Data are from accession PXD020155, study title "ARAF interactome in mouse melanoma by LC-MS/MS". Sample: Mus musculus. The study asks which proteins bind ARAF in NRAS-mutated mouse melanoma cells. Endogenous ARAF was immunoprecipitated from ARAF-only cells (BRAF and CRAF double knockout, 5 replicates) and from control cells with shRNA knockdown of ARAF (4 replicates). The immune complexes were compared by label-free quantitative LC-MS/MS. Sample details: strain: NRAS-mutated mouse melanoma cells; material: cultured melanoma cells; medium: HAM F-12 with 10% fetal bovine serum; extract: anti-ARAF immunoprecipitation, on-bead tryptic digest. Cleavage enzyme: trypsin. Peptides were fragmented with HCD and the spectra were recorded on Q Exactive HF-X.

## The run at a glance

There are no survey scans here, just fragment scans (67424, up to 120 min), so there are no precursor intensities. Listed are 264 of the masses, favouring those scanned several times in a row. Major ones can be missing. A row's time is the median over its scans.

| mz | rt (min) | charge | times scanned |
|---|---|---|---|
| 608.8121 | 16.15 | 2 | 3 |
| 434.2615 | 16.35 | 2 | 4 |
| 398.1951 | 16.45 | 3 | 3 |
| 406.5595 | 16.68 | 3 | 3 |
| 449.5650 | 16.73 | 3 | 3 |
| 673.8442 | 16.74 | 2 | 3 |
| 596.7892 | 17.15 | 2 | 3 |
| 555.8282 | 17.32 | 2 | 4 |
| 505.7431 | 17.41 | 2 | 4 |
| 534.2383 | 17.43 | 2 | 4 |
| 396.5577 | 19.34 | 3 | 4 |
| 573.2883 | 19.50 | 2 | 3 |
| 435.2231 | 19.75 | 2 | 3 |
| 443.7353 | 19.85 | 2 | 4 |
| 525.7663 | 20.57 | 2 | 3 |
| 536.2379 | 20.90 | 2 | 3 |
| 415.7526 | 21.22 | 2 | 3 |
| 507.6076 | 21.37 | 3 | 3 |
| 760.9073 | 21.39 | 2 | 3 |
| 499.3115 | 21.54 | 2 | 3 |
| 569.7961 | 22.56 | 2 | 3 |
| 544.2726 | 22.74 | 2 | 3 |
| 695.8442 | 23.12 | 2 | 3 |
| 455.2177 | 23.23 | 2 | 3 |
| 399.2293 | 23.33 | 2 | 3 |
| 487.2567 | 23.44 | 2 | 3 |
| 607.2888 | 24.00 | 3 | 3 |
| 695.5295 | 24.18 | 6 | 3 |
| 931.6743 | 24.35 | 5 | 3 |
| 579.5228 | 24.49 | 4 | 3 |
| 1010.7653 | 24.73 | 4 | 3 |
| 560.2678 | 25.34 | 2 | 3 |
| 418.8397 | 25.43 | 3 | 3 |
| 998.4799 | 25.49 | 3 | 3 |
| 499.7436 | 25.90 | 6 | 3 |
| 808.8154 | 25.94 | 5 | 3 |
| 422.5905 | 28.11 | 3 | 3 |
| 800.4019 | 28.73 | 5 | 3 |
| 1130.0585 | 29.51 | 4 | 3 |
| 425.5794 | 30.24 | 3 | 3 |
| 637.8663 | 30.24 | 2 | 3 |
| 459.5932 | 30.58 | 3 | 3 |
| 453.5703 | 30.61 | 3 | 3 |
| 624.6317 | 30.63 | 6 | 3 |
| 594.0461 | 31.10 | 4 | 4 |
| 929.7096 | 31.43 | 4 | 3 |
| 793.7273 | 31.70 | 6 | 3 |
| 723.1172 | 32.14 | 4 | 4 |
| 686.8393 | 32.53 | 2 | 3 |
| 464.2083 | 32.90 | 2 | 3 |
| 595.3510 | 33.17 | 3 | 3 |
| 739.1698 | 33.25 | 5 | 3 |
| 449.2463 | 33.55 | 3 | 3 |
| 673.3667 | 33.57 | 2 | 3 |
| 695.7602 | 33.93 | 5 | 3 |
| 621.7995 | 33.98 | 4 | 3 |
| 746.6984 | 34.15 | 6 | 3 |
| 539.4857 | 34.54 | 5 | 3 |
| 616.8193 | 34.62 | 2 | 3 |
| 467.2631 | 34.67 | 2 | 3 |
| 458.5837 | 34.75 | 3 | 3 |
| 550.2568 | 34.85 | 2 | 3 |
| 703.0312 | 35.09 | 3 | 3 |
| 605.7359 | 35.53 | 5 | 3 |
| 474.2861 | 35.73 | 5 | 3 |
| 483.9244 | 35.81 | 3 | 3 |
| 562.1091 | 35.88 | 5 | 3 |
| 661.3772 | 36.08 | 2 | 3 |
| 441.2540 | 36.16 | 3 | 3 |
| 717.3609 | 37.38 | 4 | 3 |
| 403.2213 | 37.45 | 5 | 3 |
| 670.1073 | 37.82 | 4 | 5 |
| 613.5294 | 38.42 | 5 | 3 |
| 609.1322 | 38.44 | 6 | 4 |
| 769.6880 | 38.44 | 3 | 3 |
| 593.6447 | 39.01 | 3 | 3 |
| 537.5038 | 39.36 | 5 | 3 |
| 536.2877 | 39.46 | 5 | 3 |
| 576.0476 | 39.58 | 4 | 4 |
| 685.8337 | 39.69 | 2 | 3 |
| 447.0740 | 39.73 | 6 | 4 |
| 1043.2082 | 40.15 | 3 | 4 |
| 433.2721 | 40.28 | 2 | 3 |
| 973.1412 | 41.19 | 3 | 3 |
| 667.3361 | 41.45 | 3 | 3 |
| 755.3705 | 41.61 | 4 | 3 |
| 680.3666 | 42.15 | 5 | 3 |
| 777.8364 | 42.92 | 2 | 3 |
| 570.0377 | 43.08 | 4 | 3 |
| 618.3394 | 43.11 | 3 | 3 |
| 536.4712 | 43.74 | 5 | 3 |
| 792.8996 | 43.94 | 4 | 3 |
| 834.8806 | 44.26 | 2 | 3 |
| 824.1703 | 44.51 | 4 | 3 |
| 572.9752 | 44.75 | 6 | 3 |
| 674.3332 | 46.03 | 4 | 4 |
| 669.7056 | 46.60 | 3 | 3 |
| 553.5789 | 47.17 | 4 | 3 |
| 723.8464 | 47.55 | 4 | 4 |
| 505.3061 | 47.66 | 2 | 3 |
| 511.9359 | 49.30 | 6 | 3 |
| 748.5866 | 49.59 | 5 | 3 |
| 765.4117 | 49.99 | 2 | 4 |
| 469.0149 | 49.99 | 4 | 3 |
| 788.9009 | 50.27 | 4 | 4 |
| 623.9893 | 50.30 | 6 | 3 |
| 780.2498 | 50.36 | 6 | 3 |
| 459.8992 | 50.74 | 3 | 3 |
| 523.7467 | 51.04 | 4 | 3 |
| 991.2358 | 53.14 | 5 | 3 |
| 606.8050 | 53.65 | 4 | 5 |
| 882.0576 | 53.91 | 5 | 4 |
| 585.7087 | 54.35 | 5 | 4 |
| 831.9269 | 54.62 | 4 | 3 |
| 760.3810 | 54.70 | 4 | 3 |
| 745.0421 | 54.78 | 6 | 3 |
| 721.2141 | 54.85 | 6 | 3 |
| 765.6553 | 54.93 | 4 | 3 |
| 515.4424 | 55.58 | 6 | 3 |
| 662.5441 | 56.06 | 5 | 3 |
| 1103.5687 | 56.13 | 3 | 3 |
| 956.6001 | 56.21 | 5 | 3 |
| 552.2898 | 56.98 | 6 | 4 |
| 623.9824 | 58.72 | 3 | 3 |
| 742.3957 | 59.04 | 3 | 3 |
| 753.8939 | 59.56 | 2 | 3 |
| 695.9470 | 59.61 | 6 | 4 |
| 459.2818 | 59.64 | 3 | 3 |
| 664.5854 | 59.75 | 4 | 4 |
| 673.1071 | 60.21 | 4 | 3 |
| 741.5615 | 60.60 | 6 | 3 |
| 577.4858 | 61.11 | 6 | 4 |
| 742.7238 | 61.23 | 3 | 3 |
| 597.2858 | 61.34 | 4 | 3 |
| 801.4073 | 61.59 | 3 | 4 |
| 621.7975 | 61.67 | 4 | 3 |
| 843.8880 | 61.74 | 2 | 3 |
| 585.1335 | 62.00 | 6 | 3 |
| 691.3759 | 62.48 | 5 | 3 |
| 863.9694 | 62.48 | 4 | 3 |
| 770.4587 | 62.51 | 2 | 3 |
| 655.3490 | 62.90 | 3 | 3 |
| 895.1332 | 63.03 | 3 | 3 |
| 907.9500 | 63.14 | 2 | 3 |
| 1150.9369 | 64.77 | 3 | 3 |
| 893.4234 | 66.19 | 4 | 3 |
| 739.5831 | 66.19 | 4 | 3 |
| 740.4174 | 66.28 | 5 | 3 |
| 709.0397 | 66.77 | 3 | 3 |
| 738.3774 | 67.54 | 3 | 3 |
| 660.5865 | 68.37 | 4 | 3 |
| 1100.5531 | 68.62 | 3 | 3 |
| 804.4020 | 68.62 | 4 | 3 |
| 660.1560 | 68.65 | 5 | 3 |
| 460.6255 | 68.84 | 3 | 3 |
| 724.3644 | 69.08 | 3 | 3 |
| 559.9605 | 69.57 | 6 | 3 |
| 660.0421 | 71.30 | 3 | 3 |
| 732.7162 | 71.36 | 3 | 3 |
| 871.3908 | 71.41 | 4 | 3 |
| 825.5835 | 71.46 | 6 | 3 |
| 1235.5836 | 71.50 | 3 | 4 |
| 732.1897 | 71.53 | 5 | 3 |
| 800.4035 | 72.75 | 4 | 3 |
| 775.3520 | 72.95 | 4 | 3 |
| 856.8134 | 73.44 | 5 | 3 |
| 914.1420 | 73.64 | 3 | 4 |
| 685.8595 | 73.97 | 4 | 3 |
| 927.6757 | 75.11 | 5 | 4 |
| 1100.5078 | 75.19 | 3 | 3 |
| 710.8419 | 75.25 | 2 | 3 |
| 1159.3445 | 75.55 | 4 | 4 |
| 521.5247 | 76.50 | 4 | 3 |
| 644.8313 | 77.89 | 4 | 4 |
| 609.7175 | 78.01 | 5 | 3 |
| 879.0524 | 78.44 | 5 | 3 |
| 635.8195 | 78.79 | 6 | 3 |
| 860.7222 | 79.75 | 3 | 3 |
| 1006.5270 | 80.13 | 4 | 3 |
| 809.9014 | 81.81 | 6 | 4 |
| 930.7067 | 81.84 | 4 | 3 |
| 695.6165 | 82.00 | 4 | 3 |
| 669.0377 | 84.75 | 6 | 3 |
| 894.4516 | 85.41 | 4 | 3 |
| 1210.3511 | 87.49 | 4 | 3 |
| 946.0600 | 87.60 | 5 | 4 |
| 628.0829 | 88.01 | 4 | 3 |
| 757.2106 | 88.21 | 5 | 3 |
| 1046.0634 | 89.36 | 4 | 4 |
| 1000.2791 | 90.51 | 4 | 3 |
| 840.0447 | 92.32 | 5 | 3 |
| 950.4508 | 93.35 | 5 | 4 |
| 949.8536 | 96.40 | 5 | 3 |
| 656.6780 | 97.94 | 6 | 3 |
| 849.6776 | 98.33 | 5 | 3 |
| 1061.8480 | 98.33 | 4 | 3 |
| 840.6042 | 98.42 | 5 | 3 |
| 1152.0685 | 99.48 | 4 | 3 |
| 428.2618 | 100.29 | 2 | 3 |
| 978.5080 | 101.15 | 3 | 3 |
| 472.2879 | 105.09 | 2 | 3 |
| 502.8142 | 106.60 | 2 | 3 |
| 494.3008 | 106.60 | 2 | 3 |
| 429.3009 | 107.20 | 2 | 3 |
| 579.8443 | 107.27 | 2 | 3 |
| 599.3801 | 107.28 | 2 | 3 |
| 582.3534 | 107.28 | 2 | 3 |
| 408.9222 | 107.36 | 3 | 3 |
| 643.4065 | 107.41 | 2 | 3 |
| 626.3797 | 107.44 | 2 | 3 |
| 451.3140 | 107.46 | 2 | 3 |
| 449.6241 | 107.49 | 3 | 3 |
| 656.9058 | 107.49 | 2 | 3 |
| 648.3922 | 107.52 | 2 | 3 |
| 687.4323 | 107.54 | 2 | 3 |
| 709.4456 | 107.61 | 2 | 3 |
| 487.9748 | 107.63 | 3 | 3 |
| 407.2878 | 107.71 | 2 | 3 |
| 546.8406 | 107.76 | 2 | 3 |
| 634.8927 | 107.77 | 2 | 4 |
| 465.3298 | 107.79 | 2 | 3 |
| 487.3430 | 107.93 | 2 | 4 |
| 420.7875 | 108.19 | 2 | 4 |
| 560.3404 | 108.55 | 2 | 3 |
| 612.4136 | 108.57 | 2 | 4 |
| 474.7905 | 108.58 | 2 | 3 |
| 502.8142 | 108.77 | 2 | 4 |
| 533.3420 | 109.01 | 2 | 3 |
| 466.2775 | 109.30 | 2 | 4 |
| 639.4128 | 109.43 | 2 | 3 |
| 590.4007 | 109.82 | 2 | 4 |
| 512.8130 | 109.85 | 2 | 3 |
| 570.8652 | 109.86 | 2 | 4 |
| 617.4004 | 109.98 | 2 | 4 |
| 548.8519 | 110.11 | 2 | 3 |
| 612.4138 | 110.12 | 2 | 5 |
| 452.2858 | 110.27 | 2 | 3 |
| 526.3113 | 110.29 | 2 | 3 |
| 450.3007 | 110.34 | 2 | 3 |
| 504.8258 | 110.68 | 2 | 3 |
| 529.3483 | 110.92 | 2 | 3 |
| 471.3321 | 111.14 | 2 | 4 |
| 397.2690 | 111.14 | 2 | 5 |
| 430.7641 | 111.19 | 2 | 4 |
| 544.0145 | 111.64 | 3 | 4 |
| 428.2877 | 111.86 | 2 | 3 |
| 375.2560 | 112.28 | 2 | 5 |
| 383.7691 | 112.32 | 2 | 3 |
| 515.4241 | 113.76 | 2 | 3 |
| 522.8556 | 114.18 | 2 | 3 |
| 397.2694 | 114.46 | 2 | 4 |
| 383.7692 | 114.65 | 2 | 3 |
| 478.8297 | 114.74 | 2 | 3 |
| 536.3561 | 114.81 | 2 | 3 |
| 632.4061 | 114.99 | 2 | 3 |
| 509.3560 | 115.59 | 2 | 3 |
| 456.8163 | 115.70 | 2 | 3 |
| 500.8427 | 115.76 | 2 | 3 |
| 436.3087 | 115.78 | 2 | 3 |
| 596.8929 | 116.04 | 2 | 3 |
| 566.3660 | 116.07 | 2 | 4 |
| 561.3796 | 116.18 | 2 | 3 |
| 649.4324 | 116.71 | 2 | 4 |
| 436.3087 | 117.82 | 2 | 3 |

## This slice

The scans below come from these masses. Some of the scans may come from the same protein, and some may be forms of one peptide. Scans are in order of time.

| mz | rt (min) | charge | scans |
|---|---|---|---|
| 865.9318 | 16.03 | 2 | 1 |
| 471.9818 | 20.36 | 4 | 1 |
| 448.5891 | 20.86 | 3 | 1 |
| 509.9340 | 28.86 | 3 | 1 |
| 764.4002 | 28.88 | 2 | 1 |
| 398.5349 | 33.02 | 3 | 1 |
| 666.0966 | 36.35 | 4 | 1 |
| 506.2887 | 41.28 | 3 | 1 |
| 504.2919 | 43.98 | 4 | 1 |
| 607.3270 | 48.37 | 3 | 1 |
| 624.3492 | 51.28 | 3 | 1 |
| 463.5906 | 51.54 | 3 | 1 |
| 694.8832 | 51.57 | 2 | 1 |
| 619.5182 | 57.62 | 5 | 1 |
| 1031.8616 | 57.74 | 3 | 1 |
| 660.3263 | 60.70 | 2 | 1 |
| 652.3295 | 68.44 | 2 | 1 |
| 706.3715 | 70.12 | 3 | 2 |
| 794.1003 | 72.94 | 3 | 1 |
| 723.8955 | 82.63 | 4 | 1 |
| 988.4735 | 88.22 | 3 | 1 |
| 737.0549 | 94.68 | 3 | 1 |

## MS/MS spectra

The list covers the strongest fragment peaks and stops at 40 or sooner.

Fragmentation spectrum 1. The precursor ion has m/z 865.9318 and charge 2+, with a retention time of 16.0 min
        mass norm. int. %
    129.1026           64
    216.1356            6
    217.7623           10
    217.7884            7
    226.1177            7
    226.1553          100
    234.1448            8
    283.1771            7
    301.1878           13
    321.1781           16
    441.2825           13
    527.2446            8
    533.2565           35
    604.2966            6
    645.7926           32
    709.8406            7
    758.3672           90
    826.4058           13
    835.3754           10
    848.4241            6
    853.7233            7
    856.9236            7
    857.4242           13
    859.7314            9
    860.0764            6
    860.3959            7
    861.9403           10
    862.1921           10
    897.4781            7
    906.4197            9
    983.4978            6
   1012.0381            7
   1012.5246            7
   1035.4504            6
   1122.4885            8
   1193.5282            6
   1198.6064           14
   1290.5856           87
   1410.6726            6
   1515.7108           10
Best candidate: SKPKPASEASGSAPDSSK, probability 0.99
Interpreted peaks:
m/z 234.14: y2
m/z 321.18: y3
m/z 533.26: y5
m/z 604.30: y6
m/z 835.38: y9
m/z 906.42: y10
m/z 1035.45: y11
m/z 1122.49: y12
m/z 1193.53: y13
m/z 1290.59: y14
m/z 645.79: y14 2+
m/z 709.84: y15 2+
m/z 1515.71: y16
m/z 758.37: y16 2+
m/z 216.14: b2
m/z 441.28: b4
m/z 983.50: b10
m/z 1198.61: b13
m/z 1410.67: b15
m/z 129.10: y1-H2O
m/z 856.92: precursor-H2O 2+
m/z 857.42: precursor-NH3 2+
m/z 226.16: KP internal

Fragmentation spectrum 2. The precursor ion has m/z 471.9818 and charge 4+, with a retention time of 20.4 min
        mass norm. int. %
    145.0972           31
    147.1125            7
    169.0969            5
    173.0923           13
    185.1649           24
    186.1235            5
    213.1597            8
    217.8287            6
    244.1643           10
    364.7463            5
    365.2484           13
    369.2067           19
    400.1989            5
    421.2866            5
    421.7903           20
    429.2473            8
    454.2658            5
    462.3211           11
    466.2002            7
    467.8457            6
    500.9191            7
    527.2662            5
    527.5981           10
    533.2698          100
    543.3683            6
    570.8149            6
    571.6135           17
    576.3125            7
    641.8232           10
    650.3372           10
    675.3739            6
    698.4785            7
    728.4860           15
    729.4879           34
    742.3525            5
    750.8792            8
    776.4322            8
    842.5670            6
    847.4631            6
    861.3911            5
Best candidate: TADPSNPGRHDSVGRYR, probability 0.90
Interpreted peaks:
m/z 369.21: y6 2+
m/z 650.34: y11 2+
m/z 750.88: y13 2+
m/z 500.92: y13 3+
m/z 533.27: y14 3+
m/z 571.61: y15 3+
m/z 173.09: b2
m/z 641.82: y11-NH3 2+
m/z 145.10: a2

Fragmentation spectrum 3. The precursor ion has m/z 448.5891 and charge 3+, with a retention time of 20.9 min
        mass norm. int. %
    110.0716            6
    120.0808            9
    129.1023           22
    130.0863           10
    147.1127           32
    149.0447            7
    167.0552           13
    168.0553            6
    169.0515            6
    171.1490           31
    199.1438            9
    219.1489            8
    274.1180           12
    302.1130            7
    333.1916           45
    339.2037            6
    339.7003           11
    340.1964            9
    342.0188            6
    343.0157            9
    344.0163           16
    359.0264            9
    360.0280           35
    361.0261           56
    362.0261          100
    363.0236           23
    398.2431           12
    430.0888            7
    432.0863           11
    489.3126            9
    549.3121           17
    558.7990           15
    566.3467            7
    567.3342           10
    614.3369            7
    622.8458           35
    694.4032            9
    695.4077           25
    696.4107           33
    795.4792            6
Best candidate: VFERVSHSVRK, probability 0.90
Interpreted peaks:
m/z 147.11: y1
m/z 489.31: y4
m/z 549.31: y9 2+
m/z 622.85: y10 2+
m/z 129.10: y1-H2O
m/z 130.09: y1-NH3
m/z 695.41: y6-H2O
m/z 614.34: b5-NH3
m/z 219.15: a2
m/z 110.07: imm(H)
m/z 120.08: imm(F)

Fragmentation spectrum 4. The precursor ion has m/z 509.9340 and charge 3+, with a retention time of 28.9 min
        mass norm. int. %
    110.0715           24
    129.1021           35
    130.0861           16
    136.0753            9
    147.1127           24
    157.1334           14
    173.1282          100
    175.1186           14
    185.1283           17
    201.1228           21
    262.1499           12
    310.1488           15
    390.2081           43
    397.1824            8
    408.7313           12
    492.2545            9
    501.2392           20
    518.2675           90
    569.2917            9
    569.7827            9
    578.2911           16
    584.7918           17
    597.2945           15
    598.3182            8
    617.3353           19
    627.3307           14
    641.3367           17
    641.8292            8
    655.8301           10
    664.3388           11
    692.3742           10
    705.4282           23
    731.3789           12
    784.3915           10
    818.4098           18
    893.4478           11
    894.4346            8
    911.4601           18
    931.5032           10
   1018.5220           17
Best candidate: SLTAHSISNVQQSR, probability 0.99
Interpreted peaks:
m/z 175.12: y1
m/z 262.15: y2
m/z 390.21: y3
m/z 518.27: y4
m/z 617.34: y5
m/z 731.38: y6
m/z 818.41: y7
m/z 931.50: y8
m/z 1018.52: y9
m/z 578.29: y10 2+
m/z 664.34: y12 2+
m/z 201.12: b2
m/z 597.29: b6
m/z 911.46: b9
m/z 501.24: y4-NH3
m/z 569.29: y10-H2O 2+
m/z 569.78: y10-NH3 2+
m/z 655.83: y12-NH3 2+
m/z 492.25: b5-H2O
m/z 692.37: b7-H2O
m/z 893.45: b9-H2O
m/z 894.43: b9-NH3
m/z 173.13: a2
m/z 310.15: TAH internal
m/z 397.18: TAHS internal
m/z 110.07: imm(H)

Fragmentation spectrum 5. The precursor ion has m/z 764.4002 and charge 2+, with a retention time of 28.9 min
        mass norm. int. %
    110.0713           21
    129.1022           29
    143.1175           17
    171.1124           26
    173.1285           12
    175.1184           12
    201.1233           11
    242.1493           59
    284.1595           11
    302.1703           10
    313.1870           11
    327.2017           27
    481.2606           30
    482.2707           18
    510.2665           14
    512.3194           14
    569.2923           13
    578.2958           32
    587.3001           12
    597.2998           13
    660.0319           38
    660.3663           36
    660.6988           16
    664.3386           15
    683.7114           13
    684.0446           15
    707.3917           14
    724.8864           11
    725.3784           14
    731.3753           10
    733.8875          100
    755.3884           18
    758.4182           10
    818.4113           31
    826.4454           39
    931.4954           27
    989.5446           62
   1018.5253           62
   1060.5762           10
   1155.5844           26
The same neutral mass as scan 4, in a different charge state and at about the same time. Recurring here: scan 4's b6, y1, y6, y7, y8, y9, y10 2+ and y12 2+.
Best candidate: SLTAHSISNVQQSR, probability 0.99
Interpreted peaks:
m/z 175.12: y1
m/z 731.38: y6
m/z 818.41: y7
m/z 931.50: y8
m/z 1018.53: y9
m/z 1155.58: y10
m/z 578.30: y10 2+
m/z 664.34: y12 2+
m/z 201.12: b2
m/z 302.17: b3
m/z 510.27: b5
m/z 597.30: b6
m/z 569.29: y10-H2O 2+
m/z 284.16: b3-H2O
m/z 173.13: a2
m/z 482.27: a5
m/z 755.39: precursor-H2O 2+
m/z 110.07: imm(H)

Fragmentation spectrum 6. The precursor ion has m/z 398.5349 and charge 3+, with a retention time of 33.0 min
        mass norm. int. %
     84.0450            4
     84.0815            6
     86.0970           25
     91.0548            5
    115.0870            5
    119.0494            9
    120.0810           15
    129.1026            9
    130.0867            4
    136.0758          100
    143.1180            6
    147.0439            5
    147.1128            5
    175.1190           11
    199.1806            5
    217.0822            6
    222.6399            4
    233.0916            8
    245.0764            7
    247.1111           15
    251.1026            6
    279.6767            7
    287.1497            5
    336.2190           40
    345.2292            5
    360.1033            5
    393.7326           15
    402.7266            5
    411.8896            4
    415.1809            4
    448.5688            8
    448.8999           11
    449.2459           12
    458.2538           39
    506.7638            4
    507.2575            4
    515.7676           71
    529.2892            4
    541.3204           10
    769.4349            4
Best candidate: YDEDLGRVAR, probability 0.99
Interpreted peaks:
m/z 175.12: y1
m/z 279.68: y5 2+
m/z 336.22: y6 2+
m/z 393.73: y7 2+
m/z 458.25: y8 2+
m/z 515.77: y9 2+
m/z 541.32: y5-NH3
m/z 769.43: y7-NH3
m/z 449.25: y8-H2O 2+
m/z 506.76: y9-H2O 2+
m/z 507.26: y9-NH3 2+
m/z 251.10: a2
m/z 217.08: DE-CO internal
m/z 245.08: DE internal
m/z 360.10: DED internal
m/z 415.18: EDLG internal
m/z 84.05: imm(E-H2O)
m/z 86.10: imm(L/I)
m/z 136.08: imm(Y)

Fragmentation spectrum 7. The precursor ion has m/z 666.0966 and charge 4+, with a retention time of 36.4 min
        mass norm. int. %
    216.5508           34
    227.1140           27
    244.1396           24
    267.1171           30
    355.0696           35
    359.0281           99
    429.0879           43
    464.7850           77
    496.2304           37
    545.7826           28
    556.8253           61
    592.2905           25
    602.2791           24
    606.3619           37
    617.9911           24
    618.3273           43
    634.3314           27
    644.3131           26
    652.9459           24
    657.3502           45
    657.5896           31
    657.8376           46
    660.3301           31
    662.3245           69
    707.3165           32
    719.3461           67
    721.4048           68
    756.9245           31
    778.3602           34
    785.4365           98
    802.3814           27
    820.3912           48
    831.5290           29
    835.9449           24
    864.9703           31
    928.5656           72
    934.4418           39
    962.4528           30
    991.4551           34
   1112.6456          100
Best candidate: SRPYSAGTNGTGAISEPSPPKPSFKK, probability 0.90
Interpreted peaks:
m/z 606.36: y5
m/z 928.57: y8
m/z 464.79: y8 2+
m/z 1112.65: y10
m/z 556.83: y10 2+
m/z 721.40: y13 2+
m/z 756.92: y14 2+
m/z 785.44: y15 2+
m/z 835.94: y16 2+
m/z 244.14: b2
m/z 662.32: b6
m/z 719.35: b7
m/z 820.39: b8
m/z 934.44: b9
m/z 991.46: b10
m/z 496.23: b10 2+
m/z 227.11: b2-NH3
m/z 644.31: b6-H2O
m/z 802.38: b8-H2O
m/z 602.28: b13-NH3 2+
m/z 634.33: a6

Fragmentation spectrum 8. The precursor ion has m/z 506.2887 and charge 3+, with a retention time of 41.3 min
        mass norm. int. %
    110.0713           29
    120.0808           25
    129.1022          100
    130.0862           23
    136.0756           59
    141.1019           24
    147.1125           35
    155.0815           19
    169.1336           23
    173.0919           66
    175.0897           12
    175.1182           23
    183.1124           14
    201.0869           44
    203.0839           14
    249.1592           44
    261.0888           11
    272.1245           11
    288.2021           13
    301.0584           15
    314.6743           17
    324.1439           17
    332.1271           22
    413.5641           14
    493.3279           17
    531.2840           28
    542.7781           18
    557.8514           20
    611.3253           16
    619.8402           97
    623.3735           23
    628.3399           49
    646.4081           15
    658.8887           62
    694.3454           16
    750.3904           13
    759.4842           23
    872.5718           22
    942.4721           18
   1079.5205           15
Best candidate: AEAMEILLSRQKK, probability 0.99
Interpreted peaks:
m/z 147.11: y1
m/z 646.41: y5
m/z 759.48: y6
m/z 872.57: y7
m/z 493.33: y8 2+
m/z 557.85: y9 2+
m/z 623.37: y10 2+
m/z 658.89: y11 2+
m/z 201.09: b2
m/z 272.12: b3
m/z 129.10: y1-H2O
m/z 130.09: y1-NH3
m/z 173.09: a2
m/z 332.13: EAM internal

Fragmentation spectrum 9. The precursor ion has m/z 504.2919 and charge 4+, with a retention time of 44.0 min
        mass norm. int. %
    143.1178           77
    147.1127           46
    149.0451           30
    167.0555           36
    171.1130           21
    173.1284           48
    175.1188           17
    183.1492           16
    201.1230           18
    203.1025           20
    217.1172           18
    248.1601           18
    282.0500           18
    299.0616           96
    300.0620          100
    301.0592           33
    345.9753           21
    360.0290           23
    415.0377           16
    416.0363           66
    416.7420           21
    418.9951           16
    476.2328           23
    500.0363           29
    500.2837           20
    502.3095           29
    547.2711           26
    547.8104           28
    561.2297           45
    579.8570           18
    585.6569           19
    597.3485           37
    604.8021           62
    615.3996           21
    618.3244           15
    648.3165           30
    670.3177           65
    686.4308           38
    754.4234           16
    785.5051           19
Best candidate: KIQHSNIVTLREVFTTK, probability 0.90
Interpreted peaks:
m/z 147.11: y1
m/z 248.16: y2
m/z 547.81: y9 2+
m/z 597.35: y10 2+
m/z 754.42: y13 2+
m/z 500.04: precursor-NH3 4+
m/z 500.28: precursor-NH3 4+ isotope

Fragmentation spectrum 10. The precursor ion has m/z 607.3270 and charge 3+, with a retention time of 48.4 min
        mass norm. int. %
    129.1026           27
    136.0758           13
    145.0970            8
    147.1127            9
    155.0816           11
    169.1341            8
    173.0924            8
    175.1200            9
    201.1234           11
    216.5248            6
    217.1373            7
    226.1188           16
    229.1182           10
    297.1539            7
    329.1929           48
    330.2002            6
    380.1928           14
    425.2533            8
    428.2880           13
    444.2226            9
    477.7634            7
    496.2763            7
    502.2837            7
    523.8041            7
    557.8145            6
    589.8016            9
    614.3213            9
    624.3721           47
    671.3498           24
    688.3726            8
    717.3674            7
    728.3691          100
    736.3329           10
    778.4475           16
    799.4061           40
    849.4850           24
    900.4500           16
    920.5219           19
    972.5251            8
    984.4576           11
Best candidate: KPELGVPGAATAGGGLDGPR, probability 0.99
Interpreted peaks:
m/z 175.12: y1
m/z 329.19: y3
m/z 444.22: y4
m/z 614.32: y6
m/z 671.35: y7
m/z 728.37: y8
m/z 799.41: y9
m/z 900.45: y10
m/z 624.37: b6
m/z 778.45: b8
m/z 849.49: b9
m/z 920.52: b10
m/z 589.80: y14-H2O 2+
m/z 502.28: b11-H2O 2+
m/z 145.10: AT-CO internal
m/z 155.08: PG internal
m/z 173.09: AT internal
m/z 201.12: LD-CO internal
m/z 226.12: PGA internal
m/z 229.12: LD internal
m/z 297.15: PGAA internal
m/z 496.28: PELGV internal

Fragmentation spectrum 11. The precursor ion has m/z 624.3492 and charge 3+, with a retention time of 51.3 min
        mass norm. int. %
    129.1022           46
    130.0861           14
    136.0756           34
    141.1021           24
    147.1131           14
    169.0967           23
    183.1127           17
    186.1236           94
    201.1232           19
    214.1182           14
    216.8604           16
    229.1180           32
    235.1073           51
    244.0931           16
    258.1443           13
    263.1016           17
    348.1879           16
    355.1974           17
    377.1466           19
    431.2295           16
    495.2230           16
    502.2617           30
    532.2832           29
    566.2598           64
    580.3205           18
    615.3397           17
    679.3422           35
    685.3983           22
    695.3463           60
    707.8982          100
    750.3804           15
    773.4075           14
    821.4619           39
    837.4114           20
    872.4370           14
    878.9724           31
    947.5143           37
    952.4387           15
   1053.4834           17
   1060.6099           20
Best candidate: LDAGVPEKISLISRDEK as its M+1 isotope, probability 0.90
Interpreted peaks:
m/z 147.11: y1
m/z 947.51: y8
m/z 707.90: y12 2+
m/z 821.46: y15 2+
m/z 878.97: y16 2+
m/z 229.12: b2
m/z 129.10: y1-H2O
m/z 130.09: y1-NH3
m/z 258.14: y2-H2O
m/z 201.12: a2
m/z 244.09: DAG internal
m/z 355.20: PEK internal

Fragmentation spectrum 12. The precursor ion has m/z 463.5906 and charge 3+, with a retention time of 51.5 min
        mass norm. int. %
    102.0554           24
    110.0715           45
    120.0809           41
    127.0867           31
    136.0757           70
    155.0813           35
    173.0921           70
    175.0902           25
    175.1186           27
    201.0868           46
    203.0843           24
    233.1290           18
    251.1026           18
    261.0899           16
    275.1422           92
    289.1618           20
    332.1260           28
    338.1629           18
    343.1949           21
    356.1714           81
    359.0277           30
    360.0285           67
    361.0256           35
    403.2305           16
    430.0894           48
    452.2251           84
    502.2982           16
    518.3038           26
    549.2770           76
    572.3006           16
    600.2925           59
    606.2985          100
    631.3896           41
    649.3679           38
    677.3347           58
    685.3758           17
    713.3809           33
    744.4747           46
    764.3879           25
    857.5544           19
Compared with scan 8, the neutral mass is about 128.09 Da lighter. The peaks in common include scan 8's b2. Shifted by that mass: that scan's y5 to 518.30 (y4 here), y6 to 631.39 (y5 here), y7 to 744.47 (y6 here).
Best candidate: AEAMEILLSRQK, probability 0.90
Interpreted peaks:
m/z 518.30: y4
m/z 631.39: y5
m/z 744.47: y6
m/z 857.55: y7
m/z 201.09: b2
m/z 173.09: a2
m/z 332.13: EAM internal
m/z 102.06: imm(E)
Another precursor seems to contribute: AFHPFIAGPYNR (3+, m/z 463.91): y1 175.12, y2 289.16, b3 356.17, y3 452.23, y4 549.28, b5 600.29, y5 606.30, y6 677.33, b6 713.38

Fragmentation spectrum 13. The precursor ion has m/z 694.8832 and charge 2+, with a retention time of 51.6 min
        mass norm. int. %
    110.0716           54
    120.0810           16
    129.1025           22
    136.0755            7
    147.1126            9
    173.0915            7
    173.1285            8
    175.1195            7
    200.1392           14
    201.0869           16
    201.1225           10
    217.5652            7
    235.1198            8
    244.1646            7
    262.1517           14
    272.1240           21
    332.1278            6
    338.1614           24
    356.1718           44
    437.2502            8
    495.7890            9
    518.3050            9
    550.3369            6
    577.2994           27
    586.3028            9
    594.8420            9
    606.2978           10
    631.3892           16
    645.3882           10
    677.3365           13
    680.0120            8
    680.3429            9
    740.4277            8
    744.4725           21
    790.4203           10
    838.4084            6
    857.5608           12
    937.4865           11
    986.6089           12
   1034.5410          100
Same neutral mass as scan 12, at another charge and at about the same time. Recurring here: that scan's b2, y4, y5, y6 and y7.
Best candidate: AEAMEILLSRQK, probability 0.99
Interpreted peaks:
m/z 147.11: y1
m/z 518.31: y4
m/z 631.39: y5
m/z 744.47: y6
m/z 857.56: y7
m/z 594.84: y10 2+
m/z 201.09: b2
m/z 272.12: b3
m/z 129.10: y1-H2O
m/z 173.09: a2
m/z 332.13: EAM internal
Another precursor seems to contribute: AFHPFIAGPYNR (2+, m/z 695.36): y1 175.12, b3 356.17, y5 606.30, y6 677.34, y7 790.42, y8 937.49, y9 1034.54

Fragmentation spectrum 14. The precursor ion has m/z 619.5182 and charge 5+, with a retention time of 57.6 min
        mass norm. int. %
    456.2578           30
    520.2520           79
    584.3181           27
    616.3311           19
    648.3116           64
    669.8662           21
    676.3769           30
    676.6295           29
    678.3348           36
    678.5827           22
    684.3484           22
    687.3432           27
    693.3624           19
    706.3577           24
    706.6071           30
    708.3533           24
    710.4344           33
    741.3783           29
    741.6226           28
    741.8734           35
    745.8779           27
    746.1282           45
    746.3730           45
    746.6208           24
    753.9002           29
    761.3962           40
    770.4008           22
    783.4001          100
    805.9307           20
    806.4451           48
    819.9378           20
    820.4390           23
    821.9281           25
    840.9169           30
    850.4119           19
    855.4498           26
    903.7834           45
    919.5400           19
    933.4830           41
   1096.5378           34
Best candidate: LGTINERPEFQKDPTWSETGDRYLLK, probability 0.60
Interpreted peaks:
m/z 684.35: y11 2+
m/z 783.40: y13 2+
m/z 840.92: y14 2+
m/z 903.78: y22 3+

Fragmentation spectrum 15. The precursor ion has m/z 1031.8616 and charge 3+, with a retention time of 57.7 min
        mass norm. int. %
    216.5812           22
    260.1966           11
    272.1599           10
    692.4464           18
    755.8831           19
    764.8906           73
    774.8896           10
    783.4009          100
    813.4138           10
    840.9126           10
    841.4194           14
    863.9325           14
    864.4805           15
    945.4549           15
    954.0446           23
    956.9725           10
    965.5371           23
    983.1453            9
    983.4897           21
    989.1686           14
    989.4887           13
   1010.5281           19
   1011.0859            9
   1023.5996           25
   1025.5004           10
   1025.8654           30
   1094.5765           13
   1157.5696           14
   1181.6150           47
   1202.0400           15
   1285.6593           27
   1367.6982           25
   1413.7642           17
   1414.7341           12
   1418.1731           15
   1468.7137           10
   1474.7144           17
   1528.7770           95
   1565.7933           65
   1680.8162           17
Best candidate: LGTINERPEFQKDPTWSETGDRYLLK, probability 0.99
Interpreted peaks:
m/z 260.20: y2
m/z 692.45: y5
m/z 864.48: y7
m/z 965.54: y8
m/z 1094.58: y9
m/z 1181.62: y10
m/z 1367.70: y11
m/z 1468.71: y12
m/z 1565.79: y13
m/z 783.40: y13 2+
m/z 1680.82: y14
m/z 840.91: y14 2+
m/z 272.16: b3
m/z 1010.53: b9
m/z 1285.66: b11
m/z 1413.76: b12
m/z 1528.78: b13
m/z 764.89: b13 2+
m/z 813.41: b14 2+
m/z 863.93: b15 2+
m/z 956.97: b16 2+
m/z 774.89: y13-NH3 2+
m/z 755.88: b13-H2O 2+
m/z 1025.87: precursor-H2O 3+
m/z 841.42: y14 2+ isotope

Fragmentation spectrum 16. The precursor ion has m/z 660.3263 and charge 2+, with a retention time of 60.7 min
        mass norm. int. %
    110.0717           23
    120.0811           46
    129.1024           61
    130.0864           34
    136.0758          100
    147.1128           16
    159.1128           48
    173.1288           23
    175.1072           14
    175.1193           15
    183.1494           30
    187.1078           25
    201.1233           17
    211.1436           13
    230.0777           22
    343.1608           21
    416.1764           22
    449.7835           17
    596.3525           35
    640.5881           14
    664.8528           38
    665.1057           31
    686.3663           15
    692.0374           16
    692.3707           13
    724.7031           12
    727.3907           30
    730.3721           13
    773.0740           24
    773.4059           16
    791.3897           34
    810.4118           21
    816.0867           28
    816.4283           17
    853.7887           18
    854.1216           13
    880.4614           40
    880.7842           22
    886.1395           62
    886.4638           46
Best candidate: SVNDIM[Oxidation]PMIGAR, probability 0.65; else SVNDIMPM[Oxidation]IGAR, probability 0.25
Interpreted peaks, taking the likeliest candidate:
m/z 175.12: y1
m/z 791.39: y7
m/z 187.11: b2
m/z 416.18: b4
m/z 727.39: y7-CH4SO
m/z 159.11: a2

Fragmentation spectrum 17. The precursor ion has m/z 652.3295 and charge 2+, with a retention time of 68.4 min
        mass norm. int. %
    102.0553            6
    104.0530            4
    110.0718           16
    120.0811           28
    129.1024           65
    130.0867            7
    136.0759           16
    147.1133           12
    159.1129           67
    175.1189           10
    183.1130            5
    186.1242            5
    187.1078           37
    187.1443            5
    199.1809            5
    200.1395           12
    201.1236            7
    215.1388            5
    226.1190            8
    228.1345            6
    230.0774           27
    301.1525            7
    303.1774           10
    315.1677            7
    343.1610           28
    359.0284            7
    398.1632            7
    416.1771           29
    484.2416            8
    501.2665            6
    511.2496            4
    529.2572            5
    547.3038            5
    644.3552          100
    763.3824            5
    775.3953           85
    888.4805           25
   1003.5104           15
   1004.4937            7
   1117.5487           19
Best candidate: SVNDIMPMIGAR, probability 0.99
Interpreted peaks:
m/z 175.12: y1
m/z 303.18: y3
m/z 547.30: y5
m/z 644.36: y6
m/z 775.40: y7
m/z 888.48: y8
m/z 1003.51: y9
m/z 1117.55: y10
m/z 187.11: b2
m/z 301.15: b3
m/z 416.18: b4
m/z 529.26: b5
m/z 398.16: b4-H2O
m/z 511.25: b5-H2O
m/z 159.11: a2
m/z 501.27: a5
m/z 230.08: ND internal
m/z 343.16: NDI internal
m/z 104.05: imm(M)

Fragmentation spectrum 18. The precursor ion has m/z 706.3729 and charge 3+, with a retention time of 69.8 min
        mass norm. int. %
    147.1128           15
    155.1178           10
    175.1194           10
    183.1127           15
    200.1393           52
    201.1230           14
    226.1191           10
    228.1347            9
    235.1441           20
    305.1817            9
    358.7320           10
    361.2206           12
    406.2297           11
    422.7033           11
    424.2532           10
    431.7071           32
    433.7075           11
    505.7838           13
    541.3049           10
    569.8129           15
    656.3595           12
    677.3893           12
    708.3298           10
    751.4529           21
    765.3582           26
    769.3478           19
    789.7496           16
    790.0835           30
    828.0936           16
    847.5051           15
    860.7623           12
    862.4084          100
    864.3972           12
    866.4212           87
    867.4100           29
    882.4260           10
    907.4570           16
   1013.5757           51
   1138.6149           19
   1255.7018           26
Best candidate: HLRVLPMYAGLPSFEQMK, probability 0.90
Interpreted peaks:
m/z 147.11: y1
m/z 769.35: y6
m/z 433.71: y7 2+
m/z 358.73: b6 2+
m/z 847.51: b7
m/z 424.25: b7 2+
m/z 505.78: b8 2+
m/z 541.30: b9 2+
m/z 1138.61: b10
m/z 569.81: b10 2+

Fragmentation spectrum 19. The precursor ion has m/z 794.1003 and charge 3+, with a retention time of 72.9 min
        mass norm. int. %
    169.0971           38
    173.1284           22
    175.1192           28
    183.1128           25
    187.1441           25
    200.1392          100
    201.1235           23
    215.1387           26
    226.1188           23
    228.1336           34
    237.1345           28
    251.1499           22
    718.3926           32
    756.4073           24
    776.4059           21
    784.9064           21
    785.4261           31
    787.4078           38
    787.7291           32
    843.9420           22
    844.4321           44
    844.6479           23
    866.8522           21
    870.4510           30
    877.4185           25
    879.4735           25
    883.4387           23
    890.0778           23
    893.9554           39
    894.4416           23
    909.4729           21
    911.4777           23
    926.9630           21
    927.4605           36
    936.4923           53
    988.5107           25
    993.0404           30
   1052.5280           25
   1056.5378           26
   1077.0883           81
Best candidate: NLPAINALISQDERISSNPVTK, probability 0.90
Interpreted peaks:
m/z 787.41: y14 2+
m/z 843.94: y15 2+
m/z 879.47: y16 2+
m/z 936.49: y17 2+
m/z 993.04: y18 2+
m/z 1077.09: y20 2+
m/z 718.39: y20 3+
m/z 228.13: b2
m/z 870.45: y16-H2O 2+
m/z 200.14: a2

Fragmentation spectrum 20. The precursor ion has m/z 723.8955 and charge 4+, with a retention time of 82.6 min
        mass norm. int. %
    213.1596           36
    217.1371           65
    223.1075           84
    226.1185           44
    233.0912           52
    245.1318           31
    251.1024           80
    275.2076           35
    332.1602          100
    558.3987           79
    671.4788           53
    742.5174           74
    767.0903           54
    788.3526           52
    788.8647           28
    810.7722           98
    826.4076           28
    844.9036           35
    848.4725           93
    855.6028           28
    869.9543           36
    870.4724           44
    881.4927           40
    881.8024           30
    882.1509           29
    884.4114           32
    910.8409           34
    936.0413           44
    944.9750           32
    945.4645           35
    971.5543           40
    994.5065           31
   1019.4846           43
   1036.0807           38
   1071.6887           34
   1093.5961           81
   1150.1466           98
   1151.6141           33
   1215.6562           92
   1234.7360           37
Best candidate: YSVIMLDEAHERTLYTDIAIGLLKK, probability 0.99
Interpreted peaks:
m/z 275.21: y2
m/z 558.40: y5
m/z 671.48: y6
m/z 742.52: y7
m/z 855.60: y8
m/z 1071.69: y10
m/z 1234.74: y11
m/z 936.04: y16 2+
m/z 971.55: y17 2+
m/z 1036.08: y18 2+
m/z 1093.60: y19 2+
m/z 1150.15: y20 2+
m/z 767.09: y20 3+
m/z 1215.66: y21 2+
m/z 810.77: y21 3+
m/z 848.47: y22 3+
m/z 881.49: y23 3+
m/z 251.10: b2
m/z 1019.48: b17 2+
m/z 233.09: b2-H2O
m/z 332.16: b3-H2O
m/z 223.11: a2
m/z 213.16: VI internal
m/z 217.14: IM-CO internal
m/z 245.13: IM internal

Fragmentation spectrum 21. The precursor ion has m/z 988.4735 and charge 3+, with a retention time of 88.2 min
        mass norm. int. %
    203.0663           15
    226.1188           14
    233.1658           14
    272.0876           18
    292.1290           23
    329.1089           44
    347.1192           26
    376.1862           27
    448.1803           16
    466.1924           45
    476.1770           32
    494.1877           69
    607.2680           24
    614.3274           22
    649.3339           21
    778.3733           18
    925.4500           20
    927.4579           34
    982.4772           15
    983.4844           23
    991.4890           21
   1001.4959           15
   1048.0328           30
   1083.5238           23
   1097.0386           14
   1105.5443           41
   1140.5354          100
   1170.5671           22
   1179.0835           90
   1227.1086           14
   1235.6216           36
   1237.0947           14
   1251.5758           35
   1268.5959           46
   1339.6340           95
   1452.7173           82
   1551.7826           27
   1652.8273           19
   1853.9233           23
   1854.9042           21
Best candidate: DSSGFIFDLQSNTVLAQGGTFENMKEK, probability 0.99
Interpreted peaks:
m/z 649.33: y5
m/z 778.37: y6
m/z 925.45: y7
m/z 1083.52: y9
m/z 1140.54: y10
m/z 1268.60: y11
m/z 1339.63: y12
m/z 1452.72: y13
m/z 1551.78: y14
m/z 1652.83: y15
m/z 1853.92: y17
m/z 927.46: y17 2+
m/z 991.49: y18 2+
m/z 1048.03: y19 2+
m/z 1105.54: y20 2+
m/z 1179.08: y21 2+
m/z 1235.62: y22 2+
m/z 203.07: b2
m/z 347.12: b4
m/z 494.19: b5
m/z 607.27: b6
m/z 1251.58: y11-NH3
m/z 1097.04: y20-NH3 2+
m/z 1170.57: y21-NH3 2+
m/z 1227.11: y22-NH3 2+
m/z 272.09: b3-H2O
m/z 329.11: b4-H2O
m/z 476.18: b5-H2O
m/z 466.19: a5
m/z 982.48: precursor-H2O 3+
m/z 292.13: SGF internal
m/z 376.19: IFD internal

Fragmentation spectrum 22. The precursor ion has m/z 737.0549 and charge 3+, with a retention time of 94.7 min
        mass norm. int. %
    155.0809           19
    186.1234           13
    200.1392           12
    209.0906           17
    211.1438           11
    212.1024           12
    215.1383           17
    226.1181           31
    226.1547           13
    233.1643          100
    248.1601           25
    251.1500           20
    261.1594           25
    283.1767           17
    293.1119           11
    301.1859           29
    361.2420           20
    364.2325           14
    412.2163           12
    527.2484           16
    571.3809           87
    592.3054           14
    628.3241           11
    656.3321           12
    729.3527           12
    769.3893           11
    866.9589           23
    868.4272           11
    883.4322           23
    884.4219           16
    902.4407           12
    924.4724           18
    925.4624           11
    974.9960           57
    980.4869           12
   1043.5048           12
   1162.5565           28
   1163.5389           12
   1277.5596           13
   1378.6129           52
Best candidate: FLTDGMLVREMMVDPLLTK, probability 0.90
Interpreted peaks:
m/z 248.16: y2
m/z 361.24: y3
m/z 571.38: y5
m/z 866.96: y15 2+
m/z 924.47: y16 2+
m/z 975.00: y17 2+
m/z 261.16: b2
m/z 233.16: a2
m/z 211.14: PL internal
m/z 215.14: LT internal

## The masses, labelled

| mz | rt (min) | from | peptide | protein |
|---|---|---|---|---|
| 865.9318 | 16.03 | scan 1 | SKPKPASEASGSAPDSSK | Spats2 |
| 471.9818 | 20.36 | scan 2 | TADPSNPGRHDSVGRYR | Spats2 |
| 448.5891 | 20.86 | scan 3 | VFERVSHSVRK | Dhx35 |
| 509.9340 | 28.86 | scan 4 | SLTAHSISNVQQSR | Spats2 |
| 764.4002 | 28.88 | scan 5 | SLTAHSISNVQQSR | Spats2 |
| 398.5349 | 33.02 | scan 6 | YDEDLGRVAR | Spats2 |
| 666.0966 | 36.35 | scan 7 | SRPYSAGTNGTGAISEPSPPKPSFKK | Spats2 |
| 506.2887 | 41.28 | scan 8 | AEAMEILLSRQKK | Spats2 |
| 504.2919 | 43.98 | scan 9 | KIQHSNIVTLREVFTTK | Pan3 |
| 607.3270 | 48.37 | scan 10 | KPELGVPGAATAGGGLDGPR | Pan3 |
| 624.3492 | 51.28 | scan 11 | LDAGVPEKISLISRDEK as its M+1 isotope | Pan3 |
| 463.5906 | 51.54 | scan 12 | AEAMEILLSRQK | Spats2 |
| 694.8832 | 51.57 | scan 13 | AEAMEILLSRQK | Spats2 |
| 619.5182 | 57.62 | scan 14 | LGTINERPEFQKDPTWSETGDRYLLK (uncertain) | Pan3, if the peptide is right |
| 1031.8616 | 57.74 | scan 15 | LGTINERPEFQKDPTWSETGDRYLLK | Pan3 |
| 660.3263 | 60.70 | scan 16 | SVNDIM[Oxidation]PMIGAR (site uncertain) | Pan3 |
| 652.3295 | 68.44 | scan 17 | SVNDIMPMIGAR | Pan3 |
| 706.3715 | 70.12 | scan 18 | HLRVLPMYAGLPSFEQMK | Dhx35 |
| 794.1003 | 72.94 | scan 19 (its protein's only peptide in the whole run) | NLPAINALISQDERISSNPVTK | Rnf213 (rests on one peptide) |
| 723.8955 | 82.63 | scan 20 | YSVIMLDEAHERTLYTDIAIGLLKK | Dhx35 |
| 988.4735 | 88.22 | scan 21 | DSSGFIFDLQSNTVLAQGGTFENMKEK | Spats2 |
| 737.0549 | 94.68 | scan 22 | FLTDGMLVREMMVDPLLTK | Dhx35 |

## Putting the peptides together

- Scans 1, 2, 4, 5, 6, 7, 8, 12, 13 and 21: 8 peptides of Spermatogenesis-associated serine-rich protein 2 (Spats2, Q8K1N4). These scans cover residues 9-35, 94-111, 189-202, 297-309, 344-353, 461-477 and 503-528 of its 545 residues.
- Scans 3, 18, 20 and 22: 4 peptides of Probable ATP-dependent RNA helicase DHX35 (Dhx35, A2ACQ1). These scans cover residues 151-194 and 309-337 of its 703 residues.
- Scans 9, 10, 11, 15, 16 and 17: 5 peptides of PAN2-PAN3 deadenylation complex subunit Pan3 (Pan3, Q640Q5). These scans cover residues 122-141, 542-558, 741-752, 787-812 and 842-858 of its 887 residues. Scan 14 may belong here too.